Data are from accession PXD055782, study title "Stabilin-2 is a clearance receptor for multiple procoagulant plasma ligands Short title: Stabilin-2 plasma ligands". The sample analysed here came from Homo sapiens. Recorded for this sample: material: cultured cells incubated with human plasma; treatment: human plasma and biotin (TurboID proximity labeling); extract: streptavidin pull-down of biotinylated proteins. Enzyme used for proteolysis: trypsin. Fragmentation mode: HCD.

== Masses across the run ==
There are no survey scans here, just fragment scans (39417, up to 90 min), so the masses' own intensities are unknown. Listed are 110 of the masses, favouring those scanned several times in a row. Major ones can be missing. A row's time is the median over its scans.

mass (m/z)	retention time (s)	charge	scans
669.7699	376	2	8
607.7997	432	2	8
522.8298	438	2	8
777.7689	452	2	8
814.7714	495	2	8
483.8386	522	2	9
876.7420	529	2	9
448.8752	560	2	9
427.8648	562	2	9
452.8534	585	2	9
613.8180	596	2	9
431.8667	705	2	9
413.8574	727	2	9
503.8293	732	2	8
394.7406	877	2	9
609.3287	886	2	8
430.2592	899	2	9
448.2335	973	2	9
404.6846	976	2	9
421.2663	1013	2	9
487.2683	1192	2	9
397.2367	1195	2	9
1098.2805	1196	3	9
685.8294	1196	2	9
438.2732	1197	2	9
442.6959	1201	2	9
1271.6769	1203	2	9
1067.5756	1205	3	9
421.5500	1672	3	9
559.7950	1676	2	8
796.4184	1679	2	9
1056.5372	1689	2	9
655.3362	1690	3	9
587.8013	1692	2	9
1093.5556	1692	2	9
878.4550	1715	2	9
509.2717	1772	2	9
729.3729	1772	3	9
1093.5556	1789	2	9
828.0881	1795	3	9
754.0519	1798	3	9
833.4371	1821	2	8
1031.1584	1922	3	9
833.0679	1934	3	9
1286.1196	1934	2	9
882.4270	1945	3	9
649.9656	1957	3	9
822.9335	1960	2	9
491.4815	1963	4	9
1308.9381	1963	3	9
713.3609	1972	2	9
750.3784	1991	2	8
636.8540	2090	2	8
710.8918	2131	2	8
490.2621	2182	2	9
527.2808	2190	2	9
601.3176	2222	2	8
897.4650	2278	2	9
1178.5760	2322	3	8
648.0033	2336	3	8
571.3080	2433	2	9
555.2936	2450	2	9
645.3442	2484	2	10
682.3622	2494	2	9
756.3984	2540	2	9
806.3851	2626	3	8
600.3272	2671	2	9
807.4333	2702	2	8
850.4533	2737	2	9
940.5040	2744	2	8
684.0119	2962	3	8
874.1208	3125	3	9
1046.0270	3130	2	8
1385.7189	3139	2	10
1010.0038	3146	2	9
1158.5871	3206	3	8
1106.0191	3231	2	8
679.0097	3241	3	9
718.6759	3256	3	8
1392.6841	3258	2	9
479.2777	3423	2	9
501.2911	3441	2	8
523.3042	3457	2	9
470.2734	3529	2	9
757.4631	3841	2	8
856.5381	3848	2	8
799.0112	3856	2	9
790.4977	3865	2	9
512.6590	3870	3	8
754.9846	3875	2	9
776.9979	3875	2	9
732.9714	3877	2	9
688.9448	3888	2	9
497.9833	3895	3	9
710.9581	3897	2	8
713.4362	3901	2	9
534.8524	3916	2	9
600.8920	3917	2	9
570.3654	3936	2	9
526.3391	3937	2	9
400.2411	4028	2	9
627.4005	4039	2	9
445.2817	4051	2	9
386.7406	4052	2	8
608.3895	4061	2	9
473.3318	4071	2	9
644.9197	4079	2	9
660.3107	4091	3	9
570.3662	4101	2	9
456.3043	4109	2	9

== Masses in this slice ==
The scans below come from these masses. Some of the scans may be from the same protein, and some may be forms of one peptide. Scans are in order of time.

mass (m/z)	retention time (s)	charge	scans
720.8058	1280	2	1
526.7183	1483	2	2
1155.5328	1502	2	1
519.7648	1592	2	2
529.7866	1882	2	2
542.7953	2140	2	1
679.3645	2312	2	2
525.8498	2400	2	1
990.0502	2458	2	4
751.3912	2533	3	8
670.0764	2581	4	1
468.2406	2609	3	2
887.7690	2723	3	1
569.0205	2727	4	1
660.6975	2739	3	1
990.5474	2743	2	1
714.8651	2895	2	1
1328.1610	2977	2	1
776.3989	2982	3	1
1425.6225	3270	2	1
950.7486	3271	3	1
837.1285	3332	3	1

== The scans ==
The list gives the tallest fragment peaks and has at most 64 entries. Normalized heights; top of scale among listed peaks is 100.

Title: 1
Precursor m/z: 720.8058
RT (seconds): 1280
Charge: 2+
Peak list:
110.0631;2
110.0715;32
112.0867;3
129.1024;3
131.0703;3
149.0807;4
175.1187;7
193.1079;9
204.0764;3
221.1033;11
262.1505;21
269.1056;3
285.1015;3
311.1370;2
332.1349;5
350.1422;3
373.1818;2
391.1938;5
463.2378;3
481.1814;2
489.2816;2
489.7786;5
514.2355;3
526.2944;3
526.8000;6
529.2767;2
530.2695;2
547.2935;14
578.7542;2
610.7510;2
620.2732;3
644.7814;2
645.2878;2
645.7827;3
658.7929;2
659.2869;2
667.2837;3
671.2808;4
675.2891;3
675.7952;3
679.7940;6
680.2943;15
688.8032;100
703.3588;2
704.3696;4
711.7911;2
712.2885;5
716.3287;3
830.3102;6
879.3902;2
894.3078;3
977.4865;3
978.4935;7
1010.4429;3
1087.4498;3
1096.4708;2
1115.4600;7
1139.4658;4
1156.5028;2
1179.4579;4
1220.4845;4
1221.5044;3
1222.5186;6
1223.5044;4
Proposed peptide: HM[Oxidation]EMYADRESR
Reliability: 0.99
Source protein: Acetyl-CoA carboxylase 1 (ACACA, Q13085)
Peak labels: 110.0715 imm H; 112.0867 imm R-NH3; 175.1187 y1; 221.1033 b2-CH4SO; 262.1505 y2; 285.1015 b2; 350.1422 b3-CH4SO; 373.1818 y3-H2O; 391.1938 y3; 514.2355 y8^2+; 529.2767 y4-H2O; 530.2695 y4-NH3; 547.2935 y4; 578.7542 y9^2+; 645.2878 y5-NH3; 688.8032 precursor-CH4SO^2+; 711.7911 precursor-H2O^2+; 712.2885 precursor-NH3^2+; 716.3287 y6-NH3; 830.3102 b7-CH4SO; 879.3902 y7-NH3; 894.3078 b7; 1010.4429 y8-NH3; 1115.4600 b9-CH4SO; 1139.4658 y9-NH3; 1156.5028 y9; 1179.4579 b9

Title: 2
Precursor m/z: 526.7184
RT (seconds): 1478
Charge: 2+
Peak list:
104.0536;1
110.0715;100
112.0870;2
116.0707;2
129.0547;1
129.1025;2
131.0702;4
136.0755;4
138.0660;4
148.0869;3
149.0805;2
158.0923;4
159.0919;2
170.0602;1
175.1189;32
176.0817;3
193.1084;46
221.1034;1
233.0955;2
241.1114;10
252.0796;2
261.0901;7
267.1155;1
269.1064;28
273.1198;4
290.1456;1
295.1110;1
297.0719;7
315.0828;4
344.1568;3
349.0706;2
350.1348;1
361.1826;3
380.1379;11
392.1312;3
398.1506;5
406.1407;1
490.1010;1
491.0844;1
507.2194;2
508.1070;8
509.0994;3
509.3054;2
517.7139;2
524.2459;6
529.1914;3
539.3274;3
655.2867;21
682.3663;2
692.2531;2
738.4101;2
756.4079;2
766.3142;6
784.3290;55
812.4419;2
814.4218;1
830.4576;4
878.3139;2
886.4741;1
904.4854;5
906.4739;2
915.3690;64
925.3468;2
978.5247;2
Proposed peptide: HMEMYADR
Reliability: 0.99
Source protein: Acetyl-CoA carboxylase 1 (ACACA, Q13085)
Peak labels: 104.0536 imm M; 110.0715 imm H; 112.0870 imm R-NH3; 136.0755 imm Y; 158.0923 y1-NH3; 175.1189 y1; 233.0955 internal ME-CO; 241.1114 a2; 261.0901 internal ME; 267.1155 internal MY-CO; 269.1064 b2; 273.1198 y2-NH3; 290.1456 y2; 295.1110 internal MY; 344.1568 y3-NH3; 350.1348 internal YAD; 361.1826 y3; 380.1379 b3-H2O; 392.1312 internal MEM; 398.1506 b3; 507.2194 y4-NH3; 517.7139 precursor-H2O^2+; 524.2459 y4; 529.1914 b4; 655.2867 y5; 692.2531 b5; 766.3142 y6-H2O; 784.3290 y6; 878.3139 b7; 915.3690 y7

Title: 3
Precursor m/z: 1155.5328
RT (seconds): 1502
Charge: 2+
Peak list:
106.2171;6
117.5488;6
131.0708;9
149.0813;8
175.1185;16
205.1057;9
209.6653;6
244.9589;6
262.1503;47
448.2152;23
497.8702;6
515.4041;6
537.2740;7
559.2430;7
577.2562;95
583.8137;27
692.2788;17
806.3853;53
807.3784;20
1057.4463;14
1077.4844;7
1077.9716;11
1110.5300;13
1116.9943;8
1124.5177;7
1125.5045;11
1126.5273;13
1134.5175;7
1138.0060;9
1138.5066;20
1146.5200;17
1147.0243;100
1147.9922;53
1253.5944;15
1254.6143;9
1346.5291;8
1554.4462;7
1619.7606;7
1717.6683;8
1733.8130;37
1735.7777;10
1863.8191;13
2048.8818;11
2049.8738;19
Proposed peptide: RVSALNSVHC[Carbamidomethyl]EHVEDEGESR
Reliability: 0.90
Source protein: Acetyl-CoA carboxylase 1 (ACACA, Q13085)
Peak labels: 175.1185 y1; 262.1503 y2; 448.2152 y4; 559.2430 y5-H2O; 577.2562 y5; 692.2788 y6; 1057.4463 y9; 1077.4844 y19^2+; 1146.5200 precursor-H2O^2+; 1147.0243 precursor-NH3^2+; 1253.5944 b11; 1346.5291 y11; 1733.8130 b15; 2048.8818 b18; 2049.8738 b18 iso1

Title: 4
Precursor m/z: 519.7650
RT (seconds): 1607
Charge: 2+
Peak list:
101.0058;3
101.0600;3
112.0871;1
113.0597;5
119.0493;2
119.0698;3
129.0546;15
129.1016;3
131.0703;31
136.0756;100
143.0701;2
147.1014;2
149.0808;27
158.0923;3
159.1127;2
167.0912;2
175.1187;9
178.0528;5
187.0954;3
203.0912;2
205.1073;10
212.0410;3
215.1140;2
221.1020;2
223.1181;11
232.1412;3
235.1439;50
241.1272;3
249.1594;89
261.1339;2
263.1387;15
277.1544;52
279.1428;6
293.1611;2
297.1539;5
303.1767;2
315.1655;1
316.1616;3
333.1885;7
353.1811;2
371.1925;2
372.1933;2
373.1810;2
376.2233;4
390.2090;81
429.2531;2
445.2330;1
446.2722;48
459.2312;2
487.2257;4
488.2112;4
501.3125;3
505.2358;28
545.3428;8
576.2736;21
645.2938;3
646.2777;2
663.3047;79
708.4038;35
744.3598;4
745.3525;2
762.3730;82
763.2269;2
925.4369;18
Proposed peptide: IYVSAN[Deamidated]SGAR
Reliability: 0.98
Source protein: Acetyl-CoA carboxylase 1 (ACACA, Q13085)
Peak labels: 112.0871 imm R-NH3; 136.0756 imm Y; 158.0923 y1-NH3; 175.1187 y1; 235.1439 internal YV-CO; 249.1594 a2; 263.1387 internal YV; 277.1544 b2; 303.1767 y3; 373.1810 y4-NH3; 376.2233 b3; 390.2090 y4; 487.2257 y5-H2O; 488.2112 y5-NH3; 505.2358 y5; 576.2736 y6; 645.2938 y7-H2O; 646.2777 y7-NH3; 663.3047 y7; 744.3598 y8-H2O; 745.3525 y8-NH3; 762.3730 y8; 925.4369 y9

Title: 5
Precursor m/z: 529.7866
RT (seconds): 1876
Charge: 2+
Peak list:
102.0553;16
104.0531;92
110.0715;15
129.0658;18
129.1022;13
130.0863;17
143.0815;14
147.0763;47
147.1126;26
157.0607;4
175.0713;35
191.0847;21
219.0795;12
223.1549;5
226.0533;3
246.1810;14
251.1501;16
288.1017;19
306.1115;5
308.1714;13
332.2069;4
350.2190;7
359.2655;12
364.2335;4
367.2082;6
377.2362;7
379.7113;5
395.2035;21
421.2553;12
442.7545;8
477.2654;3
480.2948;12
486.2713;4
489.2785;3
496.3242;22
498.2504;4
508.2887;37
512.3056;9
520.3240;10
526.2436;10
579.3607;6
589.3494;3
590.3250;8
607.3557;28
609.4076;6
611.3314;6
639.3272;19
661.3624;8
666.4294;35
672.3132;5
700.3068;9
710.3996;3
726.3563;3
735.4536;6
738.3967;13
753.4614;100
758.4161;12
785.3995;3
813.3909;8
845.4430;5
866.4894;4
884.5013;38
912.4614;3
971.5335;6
Proposed peptide: SSMSGLHLVK
Reliability: 0.99
Source protein: Acetyl-CoA carboxylase 1 (ACACA, Q13085)
Peak labels: 104.0531 imm M; 110.0715 imm H; 129.1022 y1-H2O; 130.0863 y1-NH3; 147.0763 a2; 147.1126 y1; 157.0607 b2-H2O; 175.0713 b2; 191.0847 internal SM-CO; 219.0795 internal SM; 223.1549 internal LH-CO; 246.1810 y2; 251.1501 internal LH; 288.1017 b3-H2O; 306.1115 b3; 308.1714 internal GLH; 350.2190 internal HLV; 359.2655 y3; 364.2335 internal LHL; 377.2362 y7^2+; 395.2035 internal SGLH; 421.2553 internal GLHL; 442.7545 y8^2+; 477.2654 y9-H2O^2+; 486.2713 y9^2+; 496.3242 y4; 609.4076 y5; 666.4294 y6; 672.3132 a7; 700.3068 b7; 735.4536 y7-H2O; 753.4614 y7; 785.3995 a8; 813.3909 b8; 866.4894 y8-H2O; 884.5013 y8; 912.4614 b9; 971.5335 y9

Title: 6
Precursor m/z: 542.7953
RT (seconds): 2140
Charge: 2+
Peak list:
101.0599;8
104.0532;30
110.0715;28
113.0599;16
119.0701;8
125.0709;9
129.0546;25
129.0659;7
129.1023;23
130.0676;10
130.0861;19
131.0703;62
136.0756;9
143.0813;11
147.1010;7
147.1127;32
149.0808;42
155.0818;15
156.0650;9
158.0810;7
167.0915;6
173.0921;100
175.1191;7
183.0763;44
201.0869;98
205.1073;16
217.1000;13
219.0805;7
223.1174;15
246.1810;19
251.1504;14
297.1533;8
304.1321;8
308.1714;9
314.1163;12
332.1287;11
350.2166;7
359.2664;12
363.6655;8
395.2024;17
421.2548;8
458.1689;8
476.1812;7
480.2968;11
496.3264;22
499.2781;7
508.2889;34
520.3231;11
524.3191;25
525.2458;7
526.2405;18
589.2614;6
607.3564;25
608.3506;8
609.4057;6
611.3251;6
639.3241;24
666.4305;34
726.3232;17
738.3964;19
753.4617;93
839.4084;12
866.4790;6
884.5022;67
Compared with scan 5, the neutral mass is about 26.02 Da heavier. Recurring here: scan 5's y1, y2, y3, y4, y5, y6, y7 and y8. Moved by the same mass: that scan's b2 to 201.0869, b3 to 332.1287, b7 to 726.3232, b8 to 839.4084.
Proposed peptide: [Delta:H(2)C(2)]-SSMSGLHLVK
Reliability: 0.75
Source protein: Acetyl-CoA carboxylase 1 (ACACA, Q13085), if the peptide is right
Peak labels: 104.0532 imm M; 110.0715 imm H; 129.1023 y1-H2O; 130.0861 y1-NH3; 147.1127 y1; 173.0921 a2; 183.0763 b2-H2O; 201.0869 b2; 219.0805 internal SM; 246.1810 y2; 251.1504 internal LH; 304.1321 a3; 308.1714 internal GLH; 314.1163 b3-H2O; 332.1287 b3; 350.2166 internal HLV; 359.2664 y3; 363.6655 b7^2+; 395.2024 internal SGLH; 421.2548 internal GLHL; 458.1689 b5-H2O; 476.1812 b5; 496.3264 y4; 589.2614 b6; 609.4057 y5; 666.4305 y6; 726.3232 b7; 753.4617 y7; 839.4084 b8; 884.5022 y8

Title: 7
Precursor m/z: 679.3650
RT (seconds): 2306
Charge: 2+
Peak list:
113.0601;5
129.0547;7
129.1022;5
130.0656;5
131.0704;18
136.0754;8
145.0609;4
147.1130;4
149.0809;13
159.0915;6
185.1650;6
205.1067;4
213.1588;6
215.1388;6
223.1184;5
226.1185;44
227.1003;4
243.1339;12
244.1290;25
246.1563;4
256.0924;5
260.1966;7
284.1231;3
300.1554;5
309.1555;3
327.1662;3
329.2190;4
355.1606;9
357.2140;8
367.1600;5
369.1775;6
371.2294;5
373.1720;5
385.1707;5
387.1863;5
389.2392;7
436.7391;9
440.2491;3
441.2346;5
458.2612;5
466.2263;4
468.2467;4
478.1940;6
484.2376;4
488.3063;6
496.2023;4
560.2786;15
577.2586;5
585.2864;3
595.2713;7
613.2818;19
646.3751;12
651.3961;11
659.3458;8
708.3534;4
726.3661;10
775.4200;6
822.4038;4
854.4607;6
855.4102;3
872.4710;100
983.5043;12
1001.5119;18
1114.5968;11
Proposed peptide: GSVLEPEGTVEIK
Reliability: 0.99
Source protein: Acetyl-CoA carboxylase 1 (ACACA, Q13085)
Peak labels: 129.1022 y1-H2O; 145.0609 b2; 147.1130 y1; 185.1650 internal VL-CO; 213.1588 internal VL; 215.1388 internal LE-CO; 226.1185 b3-H2O; 227.1003 internal EP; 243.1339 internal LE; 244.1290 b3; 260.1966 y2; 284.1231 internal PEG; 329.2190 a4; 357.2140 b4; 371.2294 y3-H2O; 385.1707 internal PEGT; 387.1863 internal EGTV; 389.2392 y3; 436.7391 y8^2+; 468.2467 b5-H2O; 484.2376 internal PEGTV; 488.3063 y4; 613.2818 internal PEGTVE; 646.3751 y6; 775.4200 y7; 854.4607 y8-H2O; 872.4710 y8; 983.5043 y9-H2O; 1001.5119 y9; 1114.5968 y10

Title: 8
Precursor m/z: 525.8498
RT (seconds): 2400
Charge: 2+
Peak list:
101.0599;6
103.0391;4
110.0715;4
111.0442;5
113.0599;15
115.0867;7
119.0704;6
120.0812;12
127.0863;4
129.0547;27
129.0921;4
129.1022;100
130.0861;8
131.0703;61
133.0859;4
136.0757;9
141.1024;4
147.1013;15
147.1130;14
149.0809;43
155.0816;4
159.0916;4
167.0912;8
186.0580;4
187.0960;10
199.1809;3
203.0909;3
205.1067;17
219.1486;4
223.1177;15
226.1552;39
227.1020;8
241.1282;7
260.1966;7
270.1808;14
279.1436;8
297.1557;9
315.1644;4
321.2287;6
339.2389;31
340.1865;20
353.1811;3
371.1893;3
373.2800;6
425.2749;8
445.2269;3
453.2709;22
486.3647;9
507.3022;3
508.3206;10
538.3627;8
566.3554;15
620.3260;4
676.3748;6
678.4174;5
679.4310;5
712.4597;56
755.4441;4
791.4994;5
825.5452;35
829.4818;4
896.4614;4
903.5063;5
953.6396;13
Proposed peptide: PKLPELLLK
Reliability: 0.99
Source protein: Acetyl-CoA carboxylase 1 (ACACA, Q13085)
Peak labels: 129.1022 y1-H2O; 130.0861 y1-NH3; 147.1130 y1; 226.1552 b2; 260.1966 y2; 321.2287 b3-H2O; 339.2389 b3; 340.1865 internal LPE; 373.2800 y3; 453.2709 internal LPEL; 486.3647 y4; 566.3554 internal PELLL; 678.4174 b6; 712.4597 y6; 791.4994 b7; 825.5452 y7; 953.6396 y8

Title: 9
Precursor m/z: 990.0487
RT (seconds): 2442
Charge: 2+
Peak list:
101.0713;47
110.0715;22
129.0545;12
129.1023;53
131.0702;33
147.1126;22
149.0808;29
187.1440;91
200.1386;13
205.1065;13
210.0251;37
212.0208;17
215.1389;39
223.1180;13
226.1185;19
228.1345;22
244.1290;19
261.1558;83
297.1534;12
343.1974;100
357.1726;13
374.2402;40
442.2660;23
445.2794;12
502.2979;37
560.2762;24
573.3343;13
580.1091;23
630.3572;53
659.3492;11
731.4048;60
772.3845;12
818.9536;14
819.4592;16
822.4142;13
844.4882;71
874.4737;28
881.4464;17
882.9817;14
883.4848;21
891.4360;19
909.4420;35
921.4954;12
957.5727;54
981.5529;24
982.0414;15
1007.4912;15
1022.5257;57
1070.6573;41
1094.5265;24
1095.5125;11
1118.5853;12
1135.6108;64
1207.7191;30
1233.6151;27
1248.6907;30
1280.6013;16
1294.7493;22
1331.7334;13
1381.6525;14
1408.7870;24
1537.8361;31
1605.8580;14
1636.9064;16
Proposed peptide: TIQVENSHLILTGAGALNK
Reliability: 0.99
Source protein: Acetyl-CoA carboxylase 1 (ACACA, Q13085)
Peak labels: 101.0713 imm Q; 110.0715 imm H; 129.1023 y1-H2O; 147.1126 y1; 187.1440 a2; 200.1386 internal QV-CO; 215.1389 b2; 228.1345 internal QV; 244.1290 y2-NH3; 261.1558 y2; 343.1974 b3; 374.2402 y3; 442.2660 b4; 445.2794 y4; 502.2979 y5; 573.3343 y6; 630.3572 y7; 731.4048 y8; 772.3845 b7; 818.9536 y16^2+; 819.4592 y16^2+ iso1; 844.4882 y9; 874.4737 y17-NH3^2+; 881.4464 a8; 882.9817 y17^2+; 883.4848 y17^2+ iso1; 891.4360 b8-H2O; 909.4420 b8; 957.5727 y10; 1022.5257 b9; 1070.6573 y11; 1118.5853 b10-NH3; 1135.6108 b10; 1207.7191 y12; 1248.6907 b11; 1294.7493 y13; 1331.7334 b12-H2O; 1408.7870 y14; 1537.8361 y15; 1605.8580 b16; 1636.9064 y16

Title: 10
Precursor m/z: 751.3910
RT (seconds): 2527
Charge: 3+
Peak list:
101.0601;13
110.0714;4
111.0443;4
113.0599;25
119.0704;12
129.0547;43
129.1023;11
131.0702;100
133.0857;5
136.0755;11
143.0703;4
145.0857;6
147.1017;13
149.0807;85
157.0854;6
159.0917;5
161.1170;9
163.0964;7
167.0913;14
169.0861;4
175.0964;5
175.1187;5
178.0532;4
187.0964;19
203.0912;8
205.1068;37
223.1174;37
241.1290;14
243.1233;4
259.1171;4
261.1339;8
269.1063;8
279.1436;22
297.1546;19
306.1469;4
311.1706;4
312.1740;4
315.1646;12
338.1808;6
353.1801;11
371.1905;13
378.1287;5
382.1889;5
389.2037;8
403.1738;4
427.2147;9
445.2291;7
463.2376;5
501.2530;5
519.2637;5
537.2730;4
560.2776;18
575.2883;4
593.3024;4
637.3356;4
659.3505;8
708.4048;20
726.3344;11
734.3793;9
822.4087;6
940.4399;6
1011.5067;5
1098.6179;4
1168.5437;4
Proposed peptide: MHLYLGAAKVEVGTEVTDYR
Reliability: 0.90
Source protein: Acetyl-CoA carboxylase 1 (ACACA, Q13085)
Peak labels: 110.0714 imm H; 136.0755 imm Y; 175.1187 y1; 269.1063 b2; 338.1808 y2; 382.1889 b3; 940.4399 y8; 1168.5437 y10

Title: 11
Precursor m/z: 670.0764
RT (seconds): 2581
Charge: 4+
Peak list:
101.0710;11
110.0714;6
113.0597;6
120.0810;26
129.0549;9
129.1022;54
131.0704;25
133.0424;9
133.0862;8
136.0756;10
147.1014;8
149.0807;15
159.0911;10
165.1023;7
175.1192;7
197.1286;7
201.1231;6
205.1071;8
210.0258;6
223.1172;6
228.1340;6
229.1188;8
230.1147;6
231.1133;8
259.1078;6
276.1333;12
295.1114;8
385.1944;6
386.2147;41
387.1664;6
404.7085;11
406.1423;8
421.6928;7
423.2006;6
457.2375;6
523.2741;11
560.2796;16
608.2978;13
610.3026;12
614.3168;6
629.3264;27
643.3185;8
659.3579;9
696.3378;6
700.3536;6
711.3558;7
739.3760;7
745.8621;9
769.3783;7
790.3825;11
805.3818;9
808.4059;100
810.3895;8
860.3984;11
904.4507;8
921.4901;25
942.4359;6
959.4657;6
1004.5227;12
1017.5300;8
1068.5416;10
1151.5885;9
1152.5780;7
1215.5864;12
Proposed peptide: QLKDNTC[Carbamidomethyl]VVEFQFM[Oxidation]LPTSHPNR
Reliability: 0.99
Source protein: Acetyl-CoA carboxylase 1 (ACACA, Q13085)
Peak labels: 101.0710 a1; 110.0714 imm H; 120.0810 imm F; 133.0424 imm C(cam); 175.1192 y1; 201.1231 internal VE-CO; 229.1188 internal VE; 276.1333 internal FQ; 295.1114 internal FM[Oxidation]; 386.2147 y3; 404.7085 y7^2+; 421.6928 b7-H2O^2+; 423.2006 internal FQF; 523.2741 y4; 608.2978 y10^2+; 610.3026 y5; 700.3536 b6; 711.3558 y6; 745.8621 y12^2+; 790.3825 y7-H2O; 805.3818 b13^2+; 808.4059 y7; 810.3895 y13^2+; 860.3984 b7; 904.4507 y8-NH3; 921.4901 y8; 942.4359 b8-NH3; 959.4657 b8; 1004.5227 y9-CH4SO; 1068.5416 y9; 1151.5885 y10-CH4SO; 1215.5864 y10

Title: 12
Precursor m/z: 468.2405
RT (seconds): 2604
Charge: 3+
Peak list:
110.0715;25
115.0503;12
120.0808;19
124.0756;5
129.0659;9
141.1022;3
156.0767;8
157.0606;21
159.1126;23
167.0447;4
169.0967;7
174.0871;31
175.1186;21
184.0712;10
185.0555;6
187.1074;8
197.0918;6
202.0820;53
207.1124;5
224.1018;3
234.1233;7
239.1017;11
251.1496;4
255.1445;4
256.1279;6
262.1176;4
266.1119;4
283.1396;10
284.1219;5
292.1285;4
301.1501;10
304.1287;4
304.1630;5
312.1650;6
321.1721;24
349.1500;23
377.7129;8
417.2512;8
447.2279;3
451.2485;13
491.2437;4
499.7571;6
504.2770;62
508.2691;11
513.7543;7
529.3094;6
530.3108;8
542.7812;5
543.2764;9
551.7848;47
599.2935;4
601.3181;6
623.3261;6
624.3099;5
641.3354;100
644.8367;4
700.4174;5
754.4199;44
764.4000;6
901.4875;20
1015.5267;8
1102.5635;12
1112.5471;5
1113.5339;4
Proposed peptide: NSVSNFLHSLER
Reliability: 0.99
Source protein: Acetyl-CoA carboxylase 1 (ACACA, Q13085)
Peak labels: 110.0715 imm H; 120.0808 imm F; 159.1126 internal SV-CO; 169.0967 internal SV-H2O; 174.0871 a2; 175.1186 y1; 184.0712 b2-H2O; 185.0555 b2-NH3; 187.1074 internal SV; 202.0820 b2; 234.1233 internal NF-CO; 251.1496 internal LH; 262.1176 internal NF; 283.1396 b3-H2O; 284.1219 b3-NH3; 301.1501 b3; 304.1630 y2; 312.1650 y5-H2O^2+; 321.1721 y5^2+; 349.1500 internal SNF; 377.7129 y6^2+; 451.2485 y7^2+; 499.7571 y8-NH3^2+; 504.2770 y4; 508.2691 y8^2+; 542.7812 y9-H2O^2+; 543.2764 y9-NH3^2+; 551.7848 y9^2+; 601.3181 y10^2+; 623.3261 y5-H2O; 624.3099 y5-NH3; 641.3354 y5; 644.8367 y11^2+; 754.4199 y6; 901.4875 y7; 1015.5267 y8; 1102.5635 y9

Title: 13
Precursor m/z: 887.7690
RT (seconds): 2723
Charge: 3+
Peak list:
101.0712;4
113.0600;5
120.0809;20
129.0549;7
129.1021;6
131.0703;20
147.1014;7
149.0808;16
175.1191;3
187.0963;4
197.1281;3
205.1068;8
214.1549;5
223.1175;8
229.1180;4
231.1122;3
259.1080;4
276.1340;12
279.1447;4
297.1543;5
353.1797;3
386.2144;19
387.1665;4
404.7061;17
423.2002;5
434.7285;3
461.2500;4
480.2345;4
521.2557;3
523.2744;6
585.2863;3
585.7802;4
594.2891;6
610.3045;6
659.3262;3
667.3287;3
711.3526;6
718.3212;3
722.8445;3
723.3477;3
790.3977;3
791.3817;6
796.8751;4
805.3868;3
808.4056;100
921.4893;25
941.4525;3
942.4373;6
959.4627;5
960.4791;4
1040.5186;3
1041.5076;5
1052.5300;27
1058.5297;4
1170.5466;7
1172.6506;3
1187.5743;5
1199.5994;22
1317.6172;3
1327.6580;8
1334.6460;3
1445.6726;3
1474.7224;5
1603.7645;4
Against scan 11, the neutral mass is about 15.99 Da lighter. Recurring here: scan 11's y1, y3, y4, y5, y6, y7, y7^2+ and y8. Shifted by that mass: scan 11's y9 to 1052.5300, y10 to 1199.5994.
Proposed peptide: QLKDNTC[Carbamidomethyl]VVEFQFMLPTSHPNR
Reliability: 0.99
Source protein: Acetyl-CoA carboxylase 1 (ACACA, Q13085)
Peak labels: 101.0712 a1; 120.0809 imm F; 175.1191 y1; 214.1549 a2; 229.1180 internal VE; 276.1340 internal FQ; 386.2144 y3; 404.7061 y7^2+; 423.2002 internal FQF; 461.2500 y8^2+; 480.2345 b8^2+; 521.2557 b9-NH3^2+; 523.2744 y4; 585.2863 b10-H2O^2+; 585.7802 b10-NH3^2+; 594.2891 b10^2+; 610.3045 y5; 711.3526 y6; 722.8445 b12-H2O^2+; 723.3477 b12-H2O^2+ iso1; 790.3977 y7-H2O; 791.3817 y7-NH3; 796.8751 b13-NH3^2+; 805.3868 b13^2+; 808.4056 y7; 921.4893 y8; 941.4525 b8-H2O; 942.4373 b8-NH3; 959.4627 b8; 1040.5186 b9-H2O; 1041.5076 b9-NH3; 1052.5300 y9; 1058.5297 b9; 1170.5466 b10-NH3; 1187.5743 b10; 1199.5994 y10; 1317.6172 b11-NH3; 1327.6580 y11; 1334.6460 b11; 1445.6726 b12-NH3; 1474.7224 y12; 1603.7645 y13

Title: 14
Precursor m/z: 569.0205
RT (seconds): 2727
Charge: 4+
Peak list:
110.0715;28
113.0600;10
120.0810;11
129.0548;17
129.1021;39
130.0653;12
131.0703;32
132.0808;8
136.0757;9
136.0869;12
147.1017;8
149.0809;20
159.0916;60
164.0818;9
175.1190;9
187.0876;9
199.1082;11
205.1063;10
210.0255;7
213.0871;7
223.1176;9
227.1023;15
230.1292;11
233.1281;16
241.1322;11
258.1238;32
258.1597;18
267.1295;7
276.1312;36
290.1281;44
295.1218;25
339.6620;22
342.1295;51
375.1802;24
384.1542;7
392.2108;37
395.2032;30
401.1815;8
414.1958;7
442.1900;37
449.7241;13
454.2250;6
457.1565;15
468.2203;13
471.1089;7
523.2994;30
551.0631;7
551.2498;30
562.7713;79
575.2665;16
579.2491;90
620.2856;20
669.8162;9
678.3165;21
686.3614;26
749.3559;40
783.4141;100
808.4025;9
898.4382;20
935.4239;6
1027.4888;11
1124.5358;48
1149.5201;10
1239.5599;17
Proposed peptide: [Delta:H(2)C(2)]-HMFHVAWVDPEDPYKGYR
Reliability: 0.85
Source protein: Acetyl-CoA carboxylase 1 (ACACA, Q13085)
Peak labels: 110.0715 imm H; 120.0810 imm F; 136.0757 imm Y; 136.0869 a1; 159.0916 imm W; 164.0818 b1; 175.1190 y1; 199.1082 internal PE-CO; 213.0871 internal DP; 227.1023 internal PE; 230.1292 internal AW-CO; 258.1238 internal AW; 267.1295 a2; 290.1281 b4^2+; 295.1218 b2; 339.6620 b5^2+; 342.1295 internal DPE; 375.1802 b6^2+; 392.2108 y6^2+; 395.2032 y3; 401.1815 internal WVD; 414.1958 a3; 442.1900 b3; 449.7241 y7^2+; 457.1565 internal DPED; 468.2203 b7^2+; 523.2994 y4; 551.2498 a4; 562.7713 y9^2+; 575.2665 b9^2+; 579.2491 b4; 620.2856 y10^2+; 669.8162 y11^2+; 678.3165 b5; 686.3614 y5; 749.3559 b6; 783.4141 y6; 898.4382 y7; 1027.4888 y8; 1124.5358 y9; 1149.5201 b9; 1239.5599 y10

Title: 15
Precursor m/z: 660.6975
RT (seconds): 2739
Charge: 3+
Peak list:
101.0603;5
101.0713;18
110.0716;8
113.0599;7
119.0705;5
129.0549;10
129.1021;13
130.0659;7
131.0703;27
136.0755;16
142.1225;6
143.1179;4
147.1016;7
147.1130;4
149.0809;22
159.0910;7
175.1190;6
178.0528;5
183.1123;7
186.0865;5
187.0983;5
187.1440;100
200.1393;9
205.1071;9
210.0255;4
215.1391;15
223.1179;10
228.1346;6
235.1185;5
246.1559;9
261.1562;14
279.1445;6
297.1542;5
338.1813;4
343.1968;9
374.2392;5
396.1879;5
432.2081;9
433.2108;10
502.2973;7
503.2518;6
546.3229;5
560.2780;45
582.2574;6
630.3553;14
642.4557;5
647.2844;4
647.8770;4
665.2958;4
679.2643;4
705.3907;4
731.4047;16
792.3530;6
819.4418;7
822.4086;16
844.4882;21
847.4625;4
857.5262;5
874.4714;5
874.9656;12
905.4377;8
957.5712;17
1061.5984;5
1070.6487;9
Compared with scan 9, this peptide measures about 0.99 Da heavier. The peaks in common include that scan's y2, y3, y5, y7, y8, y9, y10 and y11. Shifted by that mass, divided by the ion's charge: that scan's y16^2+ to 819.4418.
Proposed peptide: TIQVEN[Deamidated]SHLILTGAGALNK
Reliability: 0.98
Source protein: Acetyl-CoA carboxylase 1 (ACACA, Q13085)
Peak labels: 101.0713 imm Q; 110.0716 imm H; 129.1021 y1-H2O; 147.1130 y1; 186.0865 internal GAG; 187.1440 a2; 200.1393 internal QV-CO; 215.1391 b2; 228.1346 internal QV; 261.1562 y2; 338.1813 internal SHL; 343.1968 b3; 374.2392 y3; 502.2973 y5; 503.2518 b9-H2O^2+; 630.3553 y7; 647.8770 y13^2+; 705.3907 y14^2+; 731.4047 y8; 819.4418 y16^2+; 844.4882 y9; 874.4714 y17-H2O^2+; 874.9656 y17-NH3^2+; 957.5712 y10; 1070.6487 y11

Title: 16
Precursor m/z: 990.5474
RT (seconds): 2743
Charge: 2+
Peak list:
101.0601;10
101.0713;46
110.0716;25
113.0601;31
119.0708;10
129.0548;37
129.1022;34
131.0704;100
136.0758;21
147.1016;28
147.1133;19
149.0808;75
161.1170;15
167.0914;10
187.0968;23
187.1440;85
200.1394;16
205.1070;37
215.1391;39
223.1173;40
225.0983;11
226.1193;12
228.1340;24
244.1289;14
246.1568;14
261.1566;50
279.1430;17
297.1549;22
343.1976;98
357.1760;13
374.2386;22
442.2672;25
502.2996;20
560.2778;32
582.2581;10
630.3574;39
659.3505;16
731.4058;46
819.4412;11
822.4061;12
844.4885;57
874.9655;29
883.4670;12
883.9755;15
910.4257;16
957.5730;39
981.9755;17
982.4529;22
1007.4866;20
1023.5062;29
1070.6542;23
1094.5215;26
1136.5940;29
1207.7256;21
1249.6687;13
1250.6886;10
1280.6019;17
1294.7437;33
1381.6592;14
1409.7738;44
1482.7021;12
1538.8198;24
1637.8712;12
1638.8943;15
The same neutral mass as scan 15, at another charge and at about the same time. Shared peaks include that scan's y3, y5, y7, y8, y9, y10, y11 and y16^2+.
Proposed peptide: TIQVEN[Deamidated]SHLILTGAGALNK
Reliability: 0.99
Source protein: Acetyl-CoA carboxylase 1 (ACACA, Q13085)
Peak labels: 101.0713 imm Q; 110.0716 imm H; 129.1022 y1-H2O; 147.1133 y1; 187.1440 a2; 200.1394 internal QV-CO; 215.1391 b2; 225.0983 internal SH; 228.1340 internal QV; 244.1289 y2-NH3; 261.1566 y2; 343.1976 b3; 357.1760 internal QVE; 374.2386 y3; 442.2672 b4; 502.2996 y5; 560.2778 b10-NH3^2+; 630.3574 y7; 731.4058 y8; 819.4412 y16^2+; 844.4885 y9; 874.9655 y17-NH3^2+; 883.4670 y17^2+; 883.9755 y17^2+ iso1; 910.4257 b8; 957.5730 y10; 1023.5062 b9; 1070.6542 y11; 1136.5940 b10; 1207.7256 y12; 1249.6687 b11; 1294.7437 y13; 1409.7738 y14; 1538.8198 y15; 1637.8712 y16

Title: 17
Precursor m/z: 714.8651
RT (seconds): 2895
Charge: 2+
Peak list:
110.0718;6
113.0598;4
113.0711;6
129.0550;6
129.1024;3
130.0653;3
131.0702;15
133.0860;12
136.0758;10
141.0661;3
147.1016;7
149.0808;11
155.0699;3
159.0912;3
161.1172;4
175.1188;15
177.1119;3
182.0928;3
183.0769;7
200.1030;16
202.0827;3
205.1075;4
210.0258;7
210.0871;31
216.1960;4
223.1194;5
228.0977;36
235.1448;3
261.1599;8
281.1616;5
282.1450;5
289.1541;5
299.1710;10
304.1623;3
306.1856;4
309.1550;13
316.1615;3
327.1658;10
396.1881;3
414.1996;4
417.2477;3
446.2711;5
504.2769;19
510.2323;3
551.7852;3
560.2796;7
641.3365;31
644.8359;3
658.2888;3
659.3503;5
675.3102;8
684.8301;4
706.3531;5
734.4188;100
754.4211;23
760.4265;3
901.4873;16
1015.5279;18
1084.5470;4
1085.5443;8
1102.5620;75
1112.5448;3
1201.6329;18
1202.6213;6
Relative to scan 12, this peptide measures about 26.02 Da heavier. The peaks in common include scan 12's y4, y5, y6, y7, y8, y9, y9^2+ and y11^2+. Shifted by that mass: scan 12's b2 to 228.0977, b3 to 327.1658.
Proposed peptide: [Delta:H(2)C(2)]-NSVSNFLHSLER
Reliability: 0.85
Source protein: Acetyl-CoA carboxylase 1 (ACACA, Q13085)
Peak labels: 110.0718 imm H; 113.0711 a1; 141.0661 b1; 175.1188 y1; 200.1030 a2; 202.0827 internal SN; 210.0871 b2-H2O; 228.0977 b2; 261.1599 internal FL; 299.1710 a3; 304.1623 y2; 309.1550 b3-H2O; 327.1658 b3; 396.1881 b4-H2O; 414.1996 b4; 417.2477 y3; 504.2769 y4; 510.2323 b5-H2O; 551.7852 y9^2+; 641.3365 y5; 644.8359 y11^2+; 658.2888 b6-NH3; 675.3102 b6; 706.3531 precursor-NH3^2+; 754.4211 y6; 901.4873 y7; 1015.5279 y8; 1084.5470 y9-H2O; 1085.5443 y9-NH3; 1102.5620 y9; 1201.6329 y10

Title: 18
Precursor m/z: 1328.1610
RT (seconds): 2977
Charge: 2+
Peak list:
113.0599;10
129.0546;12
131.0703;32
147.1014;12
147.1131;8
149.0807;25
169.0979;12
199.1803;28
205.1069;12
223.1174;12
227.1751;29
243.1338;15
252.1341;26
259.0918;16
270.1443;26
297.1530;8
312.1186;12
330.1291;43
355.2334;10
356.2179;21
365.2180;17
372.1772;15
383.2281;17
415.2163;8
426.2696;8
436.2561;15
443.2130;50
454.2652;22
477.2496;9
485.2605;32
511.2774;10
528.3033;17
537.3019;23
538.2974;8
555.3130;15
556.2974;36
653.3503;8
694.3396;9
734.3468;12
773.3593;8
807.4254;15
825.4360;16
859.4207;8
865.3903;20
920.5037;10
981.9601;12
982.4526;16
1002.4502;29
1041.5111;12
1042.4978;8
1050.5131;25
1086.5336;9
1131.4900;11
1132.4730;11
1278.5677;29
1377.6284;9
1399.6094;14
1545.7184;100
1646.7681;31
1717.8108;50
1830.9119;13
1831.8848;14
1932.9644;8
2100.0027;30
Proposed peptide: IIEEAPATIATPAVFEHMEQC[Carbamidomethyl]AVK
Reliability: 0.99
Source protein: Acetyl-CoA carboxylase 1 (ACACA, Q13085)
Peak labels: 147.1131 y1; 169.0979 internal AP; 199.1803 a2; 227.1751 b2; 243.1338 internal IE; 252.1341 internal PAT-H2O; 259.0918 internal EE; 270.1443 internal PAT; 312.1186 internal EEA-H2O; 330.1291 internal EEA; 356.2179 b3; 372.1772 internal IEE; 383.2281 internal PATI; 443.2130 internal IEEA; 454.2652 internal PATIA; 477.2496 y4; 485.2605 b4; 528.3033 a5; 555.3130 internal PATIAT; 556.2974 b5; 653.3503 b6; 734.3468 y6; 773.3593 y13^2+; 807.4254 b8-H2O; 825.4360 b8; 865.3903 y7; 920.5037 b9-H2O; 1002.4502 y8; 1041.5111 y19-H2O^2+; 1050.5131 y19^2+; 1131.4900 y9; 1278.5677 y10; 1377.6284 y11; 1545.7184 y13; 1646.7681 y14; 1717.8108 y15

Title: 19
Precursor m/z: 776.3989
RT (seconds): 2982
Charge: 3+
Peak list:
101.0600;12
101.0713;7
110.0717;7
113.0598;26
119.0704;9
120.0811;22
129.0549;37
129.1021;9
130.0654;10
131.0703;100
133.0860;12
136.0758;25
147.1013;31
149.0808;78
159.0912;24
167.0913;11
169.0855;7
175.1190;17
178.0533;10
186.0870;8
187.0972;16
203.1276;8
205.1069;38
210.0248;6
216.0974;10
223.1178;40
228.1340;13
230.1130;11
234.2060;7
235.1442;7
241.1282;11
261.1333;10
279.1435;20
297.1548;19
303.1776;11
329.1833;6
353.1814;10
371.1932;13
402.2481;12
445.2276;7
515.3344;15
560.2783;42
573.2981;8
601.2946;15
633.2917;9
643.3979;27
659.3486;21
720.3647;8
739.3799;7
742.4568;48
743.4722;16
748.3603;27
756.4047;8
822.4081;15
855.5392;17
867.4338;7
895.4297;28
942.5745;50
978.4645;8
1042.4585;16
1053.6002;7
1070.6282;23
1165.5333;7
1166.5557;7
Proposed peptide: SEREVFFM[Oxidation]NTQSIVQLVQR
Reliability: 0.99
Source protein: Acetyl-CoA carboxylase 1 (ACACA, Q13085)
Peak labels: 101.0713 imm Q; 120.0811 imm F; 175.1190 y1; 187.0972 b3^2+; 303.1776 y2; 329.1833 internal QSI; 402.2481 y3; 515.3344 y4; 573.2981 a5; 601.2946 b5; 643.3979 y5; 720.3647 a6; 742.4568 y6; 748.3603 b6; 855.5392 y7; 867.4338 a7; 895.4297 b7; 942.5745 y8; 978.4645 b8-CH4SO; 1042.4585 b8; 1053.6002 y9-NH3; 1070.6282 y9

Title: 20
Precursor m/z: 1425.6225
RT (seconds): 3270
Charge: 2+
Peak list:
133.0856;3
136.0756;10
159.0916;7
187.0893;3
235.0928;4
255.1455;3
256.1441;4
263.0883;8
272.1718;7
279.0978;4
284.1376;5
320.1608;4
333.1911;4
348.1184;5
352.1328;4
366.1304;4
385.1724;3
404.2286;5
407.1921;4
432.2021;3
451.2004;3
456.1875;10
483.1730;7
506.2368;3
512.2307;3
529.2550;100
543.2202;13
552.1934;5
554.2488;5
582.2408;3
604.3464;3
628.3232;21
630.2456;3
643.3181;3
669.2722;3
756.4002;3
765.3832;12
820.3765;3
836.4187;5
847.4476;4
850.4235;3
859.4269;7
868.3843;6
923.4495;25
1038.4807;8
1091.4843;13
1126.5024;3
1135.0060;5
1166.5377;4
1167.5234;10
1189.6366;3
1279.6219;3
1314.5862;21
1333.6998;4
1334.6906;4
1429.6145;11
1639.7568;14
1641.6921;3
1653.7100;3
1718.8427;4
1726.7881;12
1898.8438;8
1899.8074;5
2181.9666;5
Proposed peptide: MMYGVSPWGDSPIDFEDSAHVPC[Carbamidomethyl]PR
Reliability: 0.99
Source protein: Acetyl-CoA carboxylase 1 (ACACA, Q13085)
Peak labels: 136.0756 imm Y; 159.0916 imm W; 235.0928 a2; 255.1455 y2-NH3; 256.1441 internal PW-CO; 263.0883 b2; 272.1718 y2; 284.1376 internal PW; 320.1608 internal YGV; 352.1328 internal MYG; 407.1921 internal YGVS; 432.2021 y3; 451.2004 internal MYGV; 456.1875 internal PWGD; 483.1730 b4; 512.2307 y4-NH3; 529.2550 y4; 543.2202 internal PWGDS; 554.2488 a5; 582.2408 b5; 628.3232 y5; 669.2722 b6; 765.3832 y6; 820.3765 y14^2+; 836.4187 y7; 923.4495 y8; 1038.4807 y9; 1091.4843 y19^2+; 1135.0060 y20^2+; 1167.5234 y10; 1314.5862 y11; 1429.6145 y12; 1639.7568 y14; 1726.7881 y15; 1898.8438 y17; 2181.9666 y19

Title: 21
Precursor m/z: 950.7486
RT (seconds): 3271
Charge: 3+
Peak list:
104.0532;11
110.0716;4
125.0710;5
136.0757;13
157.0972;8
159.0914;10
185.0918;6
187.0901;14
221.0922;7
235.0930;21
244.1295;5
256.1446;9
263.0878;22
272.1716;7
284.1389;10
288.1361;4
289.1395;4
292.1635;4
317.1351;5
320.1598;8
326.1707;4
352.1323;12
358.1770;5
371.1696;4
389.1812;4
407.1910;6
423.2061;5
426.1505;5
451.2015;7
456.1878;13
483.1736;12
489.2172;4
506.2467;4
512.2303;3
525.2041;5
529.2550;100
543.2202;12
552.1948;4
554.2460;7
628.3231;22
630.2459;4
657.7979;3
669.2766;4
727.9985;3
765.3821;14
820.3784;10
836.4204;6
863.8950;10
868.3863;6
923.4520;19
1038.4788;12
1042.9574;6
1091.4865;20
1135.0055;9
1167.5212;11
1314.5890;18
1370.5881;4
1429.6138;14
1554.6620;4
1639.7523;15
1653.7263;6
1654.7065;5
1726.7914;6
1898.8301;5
The same neutral mass as scan 20, at another charge and at about the same time. Shared peaks include scan 20's y11, y12, y14, y14^2+, y15, y17, y19^2+ and y20^2+.
Proposed peptide: MMYGVSPWGDSPIDFEDSAHVPC[Carbamidomethyl]PR
Reliability: 0.99
Source protein: Acetyl-CoA carboxylase 1 (ACACA, Q13085)
Peak labels: 104.0532 imm M; 110.0716 imm H; 136.0757 imm Y; 157.0972 internal GV; 159.0914 imm W; 185.0918 internal SP; 221.0922 internal YG; 235.0930 a2; 244.1295 internal GVS; 256.1446 internal PW-CO; 263.0878 b2; 272.1716 y2; 284.1389 internal PW; 320.1598 internal YGV; 326.1707 internal PID; 352.1323 internal MYG; 371.1696 internal SPW; 407.1910 internal YGVS; 426.1505 b3; 451.2015 internal MYGV; 456.1878 internal PWGD; 483.1736 b4; 512.2303 y4-NH3; 529.2550 y4; 543.2202 internal PWGDS; 628.3231 y5; 657.7979 y11^2+; 669.2766 b6; 765.3821 y6; 820.3784 y14^2+; 836.4204 y7; 863.8950 y15^2+; 923.4520 y8; 1038.4788 y9; 1042.9574 y18^2+; 1091.4865 y19^2+; 1135.0055 y20^2+; 1167.5212 y10; 1314.5890 y11; 1429.6138 y12; 1639.7523 y14; 1726.7914 y15; 1898.8301 y17

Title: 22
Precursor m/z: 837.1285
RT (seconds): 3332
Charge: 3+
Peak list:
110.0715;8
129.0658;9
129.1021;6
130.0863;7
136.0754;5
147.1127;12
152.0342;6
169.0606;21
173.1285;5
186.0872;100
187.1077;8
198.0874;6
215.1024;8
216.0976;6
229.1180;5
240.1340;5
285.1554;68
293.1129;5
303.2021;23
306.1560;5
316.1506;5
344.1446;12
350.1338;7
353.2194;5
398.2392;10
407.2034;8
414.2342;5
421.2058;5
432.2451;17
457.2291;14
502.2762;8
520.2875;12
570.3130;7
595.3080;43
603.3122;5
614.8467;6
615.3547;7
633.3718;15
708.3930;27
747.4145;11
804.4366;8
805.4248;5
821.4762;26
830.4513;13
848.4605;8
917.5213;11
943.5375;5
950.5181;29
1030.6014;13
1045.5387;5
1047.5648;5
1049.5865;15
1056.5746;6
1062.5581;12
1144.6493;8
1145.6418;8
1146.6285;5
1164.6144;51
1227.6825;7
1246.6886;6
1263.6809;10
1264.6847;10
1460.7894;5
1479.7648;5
Proposed peptide: GQVLPAHTLLNTVDVELIYEGVK picked at isotope +1
Reliability: 0.70
Alternative assignments: GQVLPAHTLLN[Deamidated]TVDVELIYEGVK - 0.15
The 1 Da shift has two readings: isotope or deamidation.
Source protein: Acetyl-CoA carboxylase 1 (ACACA, Q13085)
Peak labels (first sequence): 110.0715 imm H; 129.1021 y1-H2O; 130.0863 y1-NH3; 136.0754 imm Y; 147.1127 y1; 169.0606 b2-NH3; 186.0872 b2; 187.1077 internal VD-CO; 198.0874 internal NT-H2O; 215.1024 internal VD; 216.0976 internal NT; 229.1180 internal VE; 285.1554 b3; 293.1129 internal YE; 303.2021 y3; 306.1560 internal PAH; 316.1506 internal TVD; 344.1446 internal DVE; 350.1338 internal YEG; 398.2392 b4; 407.2034 internal PAHT; 414.2342 y4-H2O; 432.2451 y4; 457.2291 internal DVEL; 520.2875 internal PAHTL; 595.3080 y5; 633.3718 internal PAHTLL; 708.3930 y6; 804.4366 b8; 821.4762 y7; 917.5213 b9; 950.5181 y8; 1030.6014 b10; 1047.5648 y19-NH3^2+; 1049.5865 y9; 1144.6493 b11; 1164.6144 y10; 1227.6825 b12-H2O; 1263.6809 y11; 1264.6847 y11 iso1

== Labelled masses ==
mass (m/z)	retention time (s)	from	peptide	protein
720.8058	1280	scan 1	HM[Oxidation]EMYADRESR	ACACA
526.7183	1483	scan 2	HMEMYADR	ACACA
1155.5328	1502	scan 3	RVSALNSVHC[Carbamidomethyl]EHVEDEGESR	ACACA
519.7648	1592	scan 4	IYVSAN[Deamidated]SGAR	ACACA
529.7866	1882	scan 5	SSMSGLHLVK	ACACA
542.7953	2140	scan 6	[Delta:H(2)C(2)]-SSMSGLHLVK (uncertain)	ACACA, if the peptide is right
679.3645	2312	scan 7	GSVLEPEGTVEIK	ACACA
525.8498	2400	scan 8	PKLPELLLK	ACACA
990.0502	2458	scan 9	TIQVENSHLILTGAGALNK	ACACA
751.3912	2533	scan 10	MHLYLGAAKVEVGTEVTDYR	ACACA
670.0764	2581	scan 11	QLKDNTC[Carbamidomethyl]VVEFQFM[Oxidation]LPTSHPNR	ACACA
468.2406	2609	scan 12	NSVSNFLHSLER	ACACA
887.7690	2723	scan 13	QLKDNTC[Carbamidomethyl]VVEFQFMLPTSHPNR	ACACA
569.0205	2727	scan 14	[Delta:H(2)C(2)]-HMFHVAWVDPEDPYKGYR	ACACA
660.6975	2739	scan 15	TIQVEN[Deamidated]SHLILTGAGALNK	ACACA
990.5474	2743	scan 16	TIQVEN[Deamidated]SHLILTGAGALNK	ACACA
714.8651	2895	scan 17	[Delta:H(2)C(2)]-NSVSNFLHSLER	ACACA
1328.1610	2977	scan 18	IIEEAPATIATPAVFEHMEQC[Carbamidomethyl]AVK	ACACA
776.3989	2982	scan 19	SEREVFFM[Oxidation]NTQSIVQLVQR	ACACA
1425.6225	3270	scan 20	MMYGVSPWGDSPIDFEDSAHVPC[Carbamidomethyl]PR	ACACA
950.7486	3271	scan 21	MMYGVSPWGDSPIDFEDSAHVPC[Carbamidomethyl]PR	ACACA
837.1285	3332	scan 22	GQVLPAHTLLNTVDVELIYEGVK picked at isotope +1 (uncertain)	ACACA

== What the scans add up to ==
- Scans 1, 2, 3, 4, 5, 7, 8, 9, 10, 11, 12, 13, 14, 15, 16, 17, 18, 19, 20, 21 and 22: 16 peptides of Acetyl-CoA carboxylase 1 (ACACA, Q13085). These scans cover residues 77-86, 216-224, 387-410, 478-502, 646-680, 956-974, 1170-1191, 1401-1420, 1714-1723, 1732-1749, 1760-1779, 1838-1856 and 2104-2127 of its 2346 residues. Scan 6 may belong here too.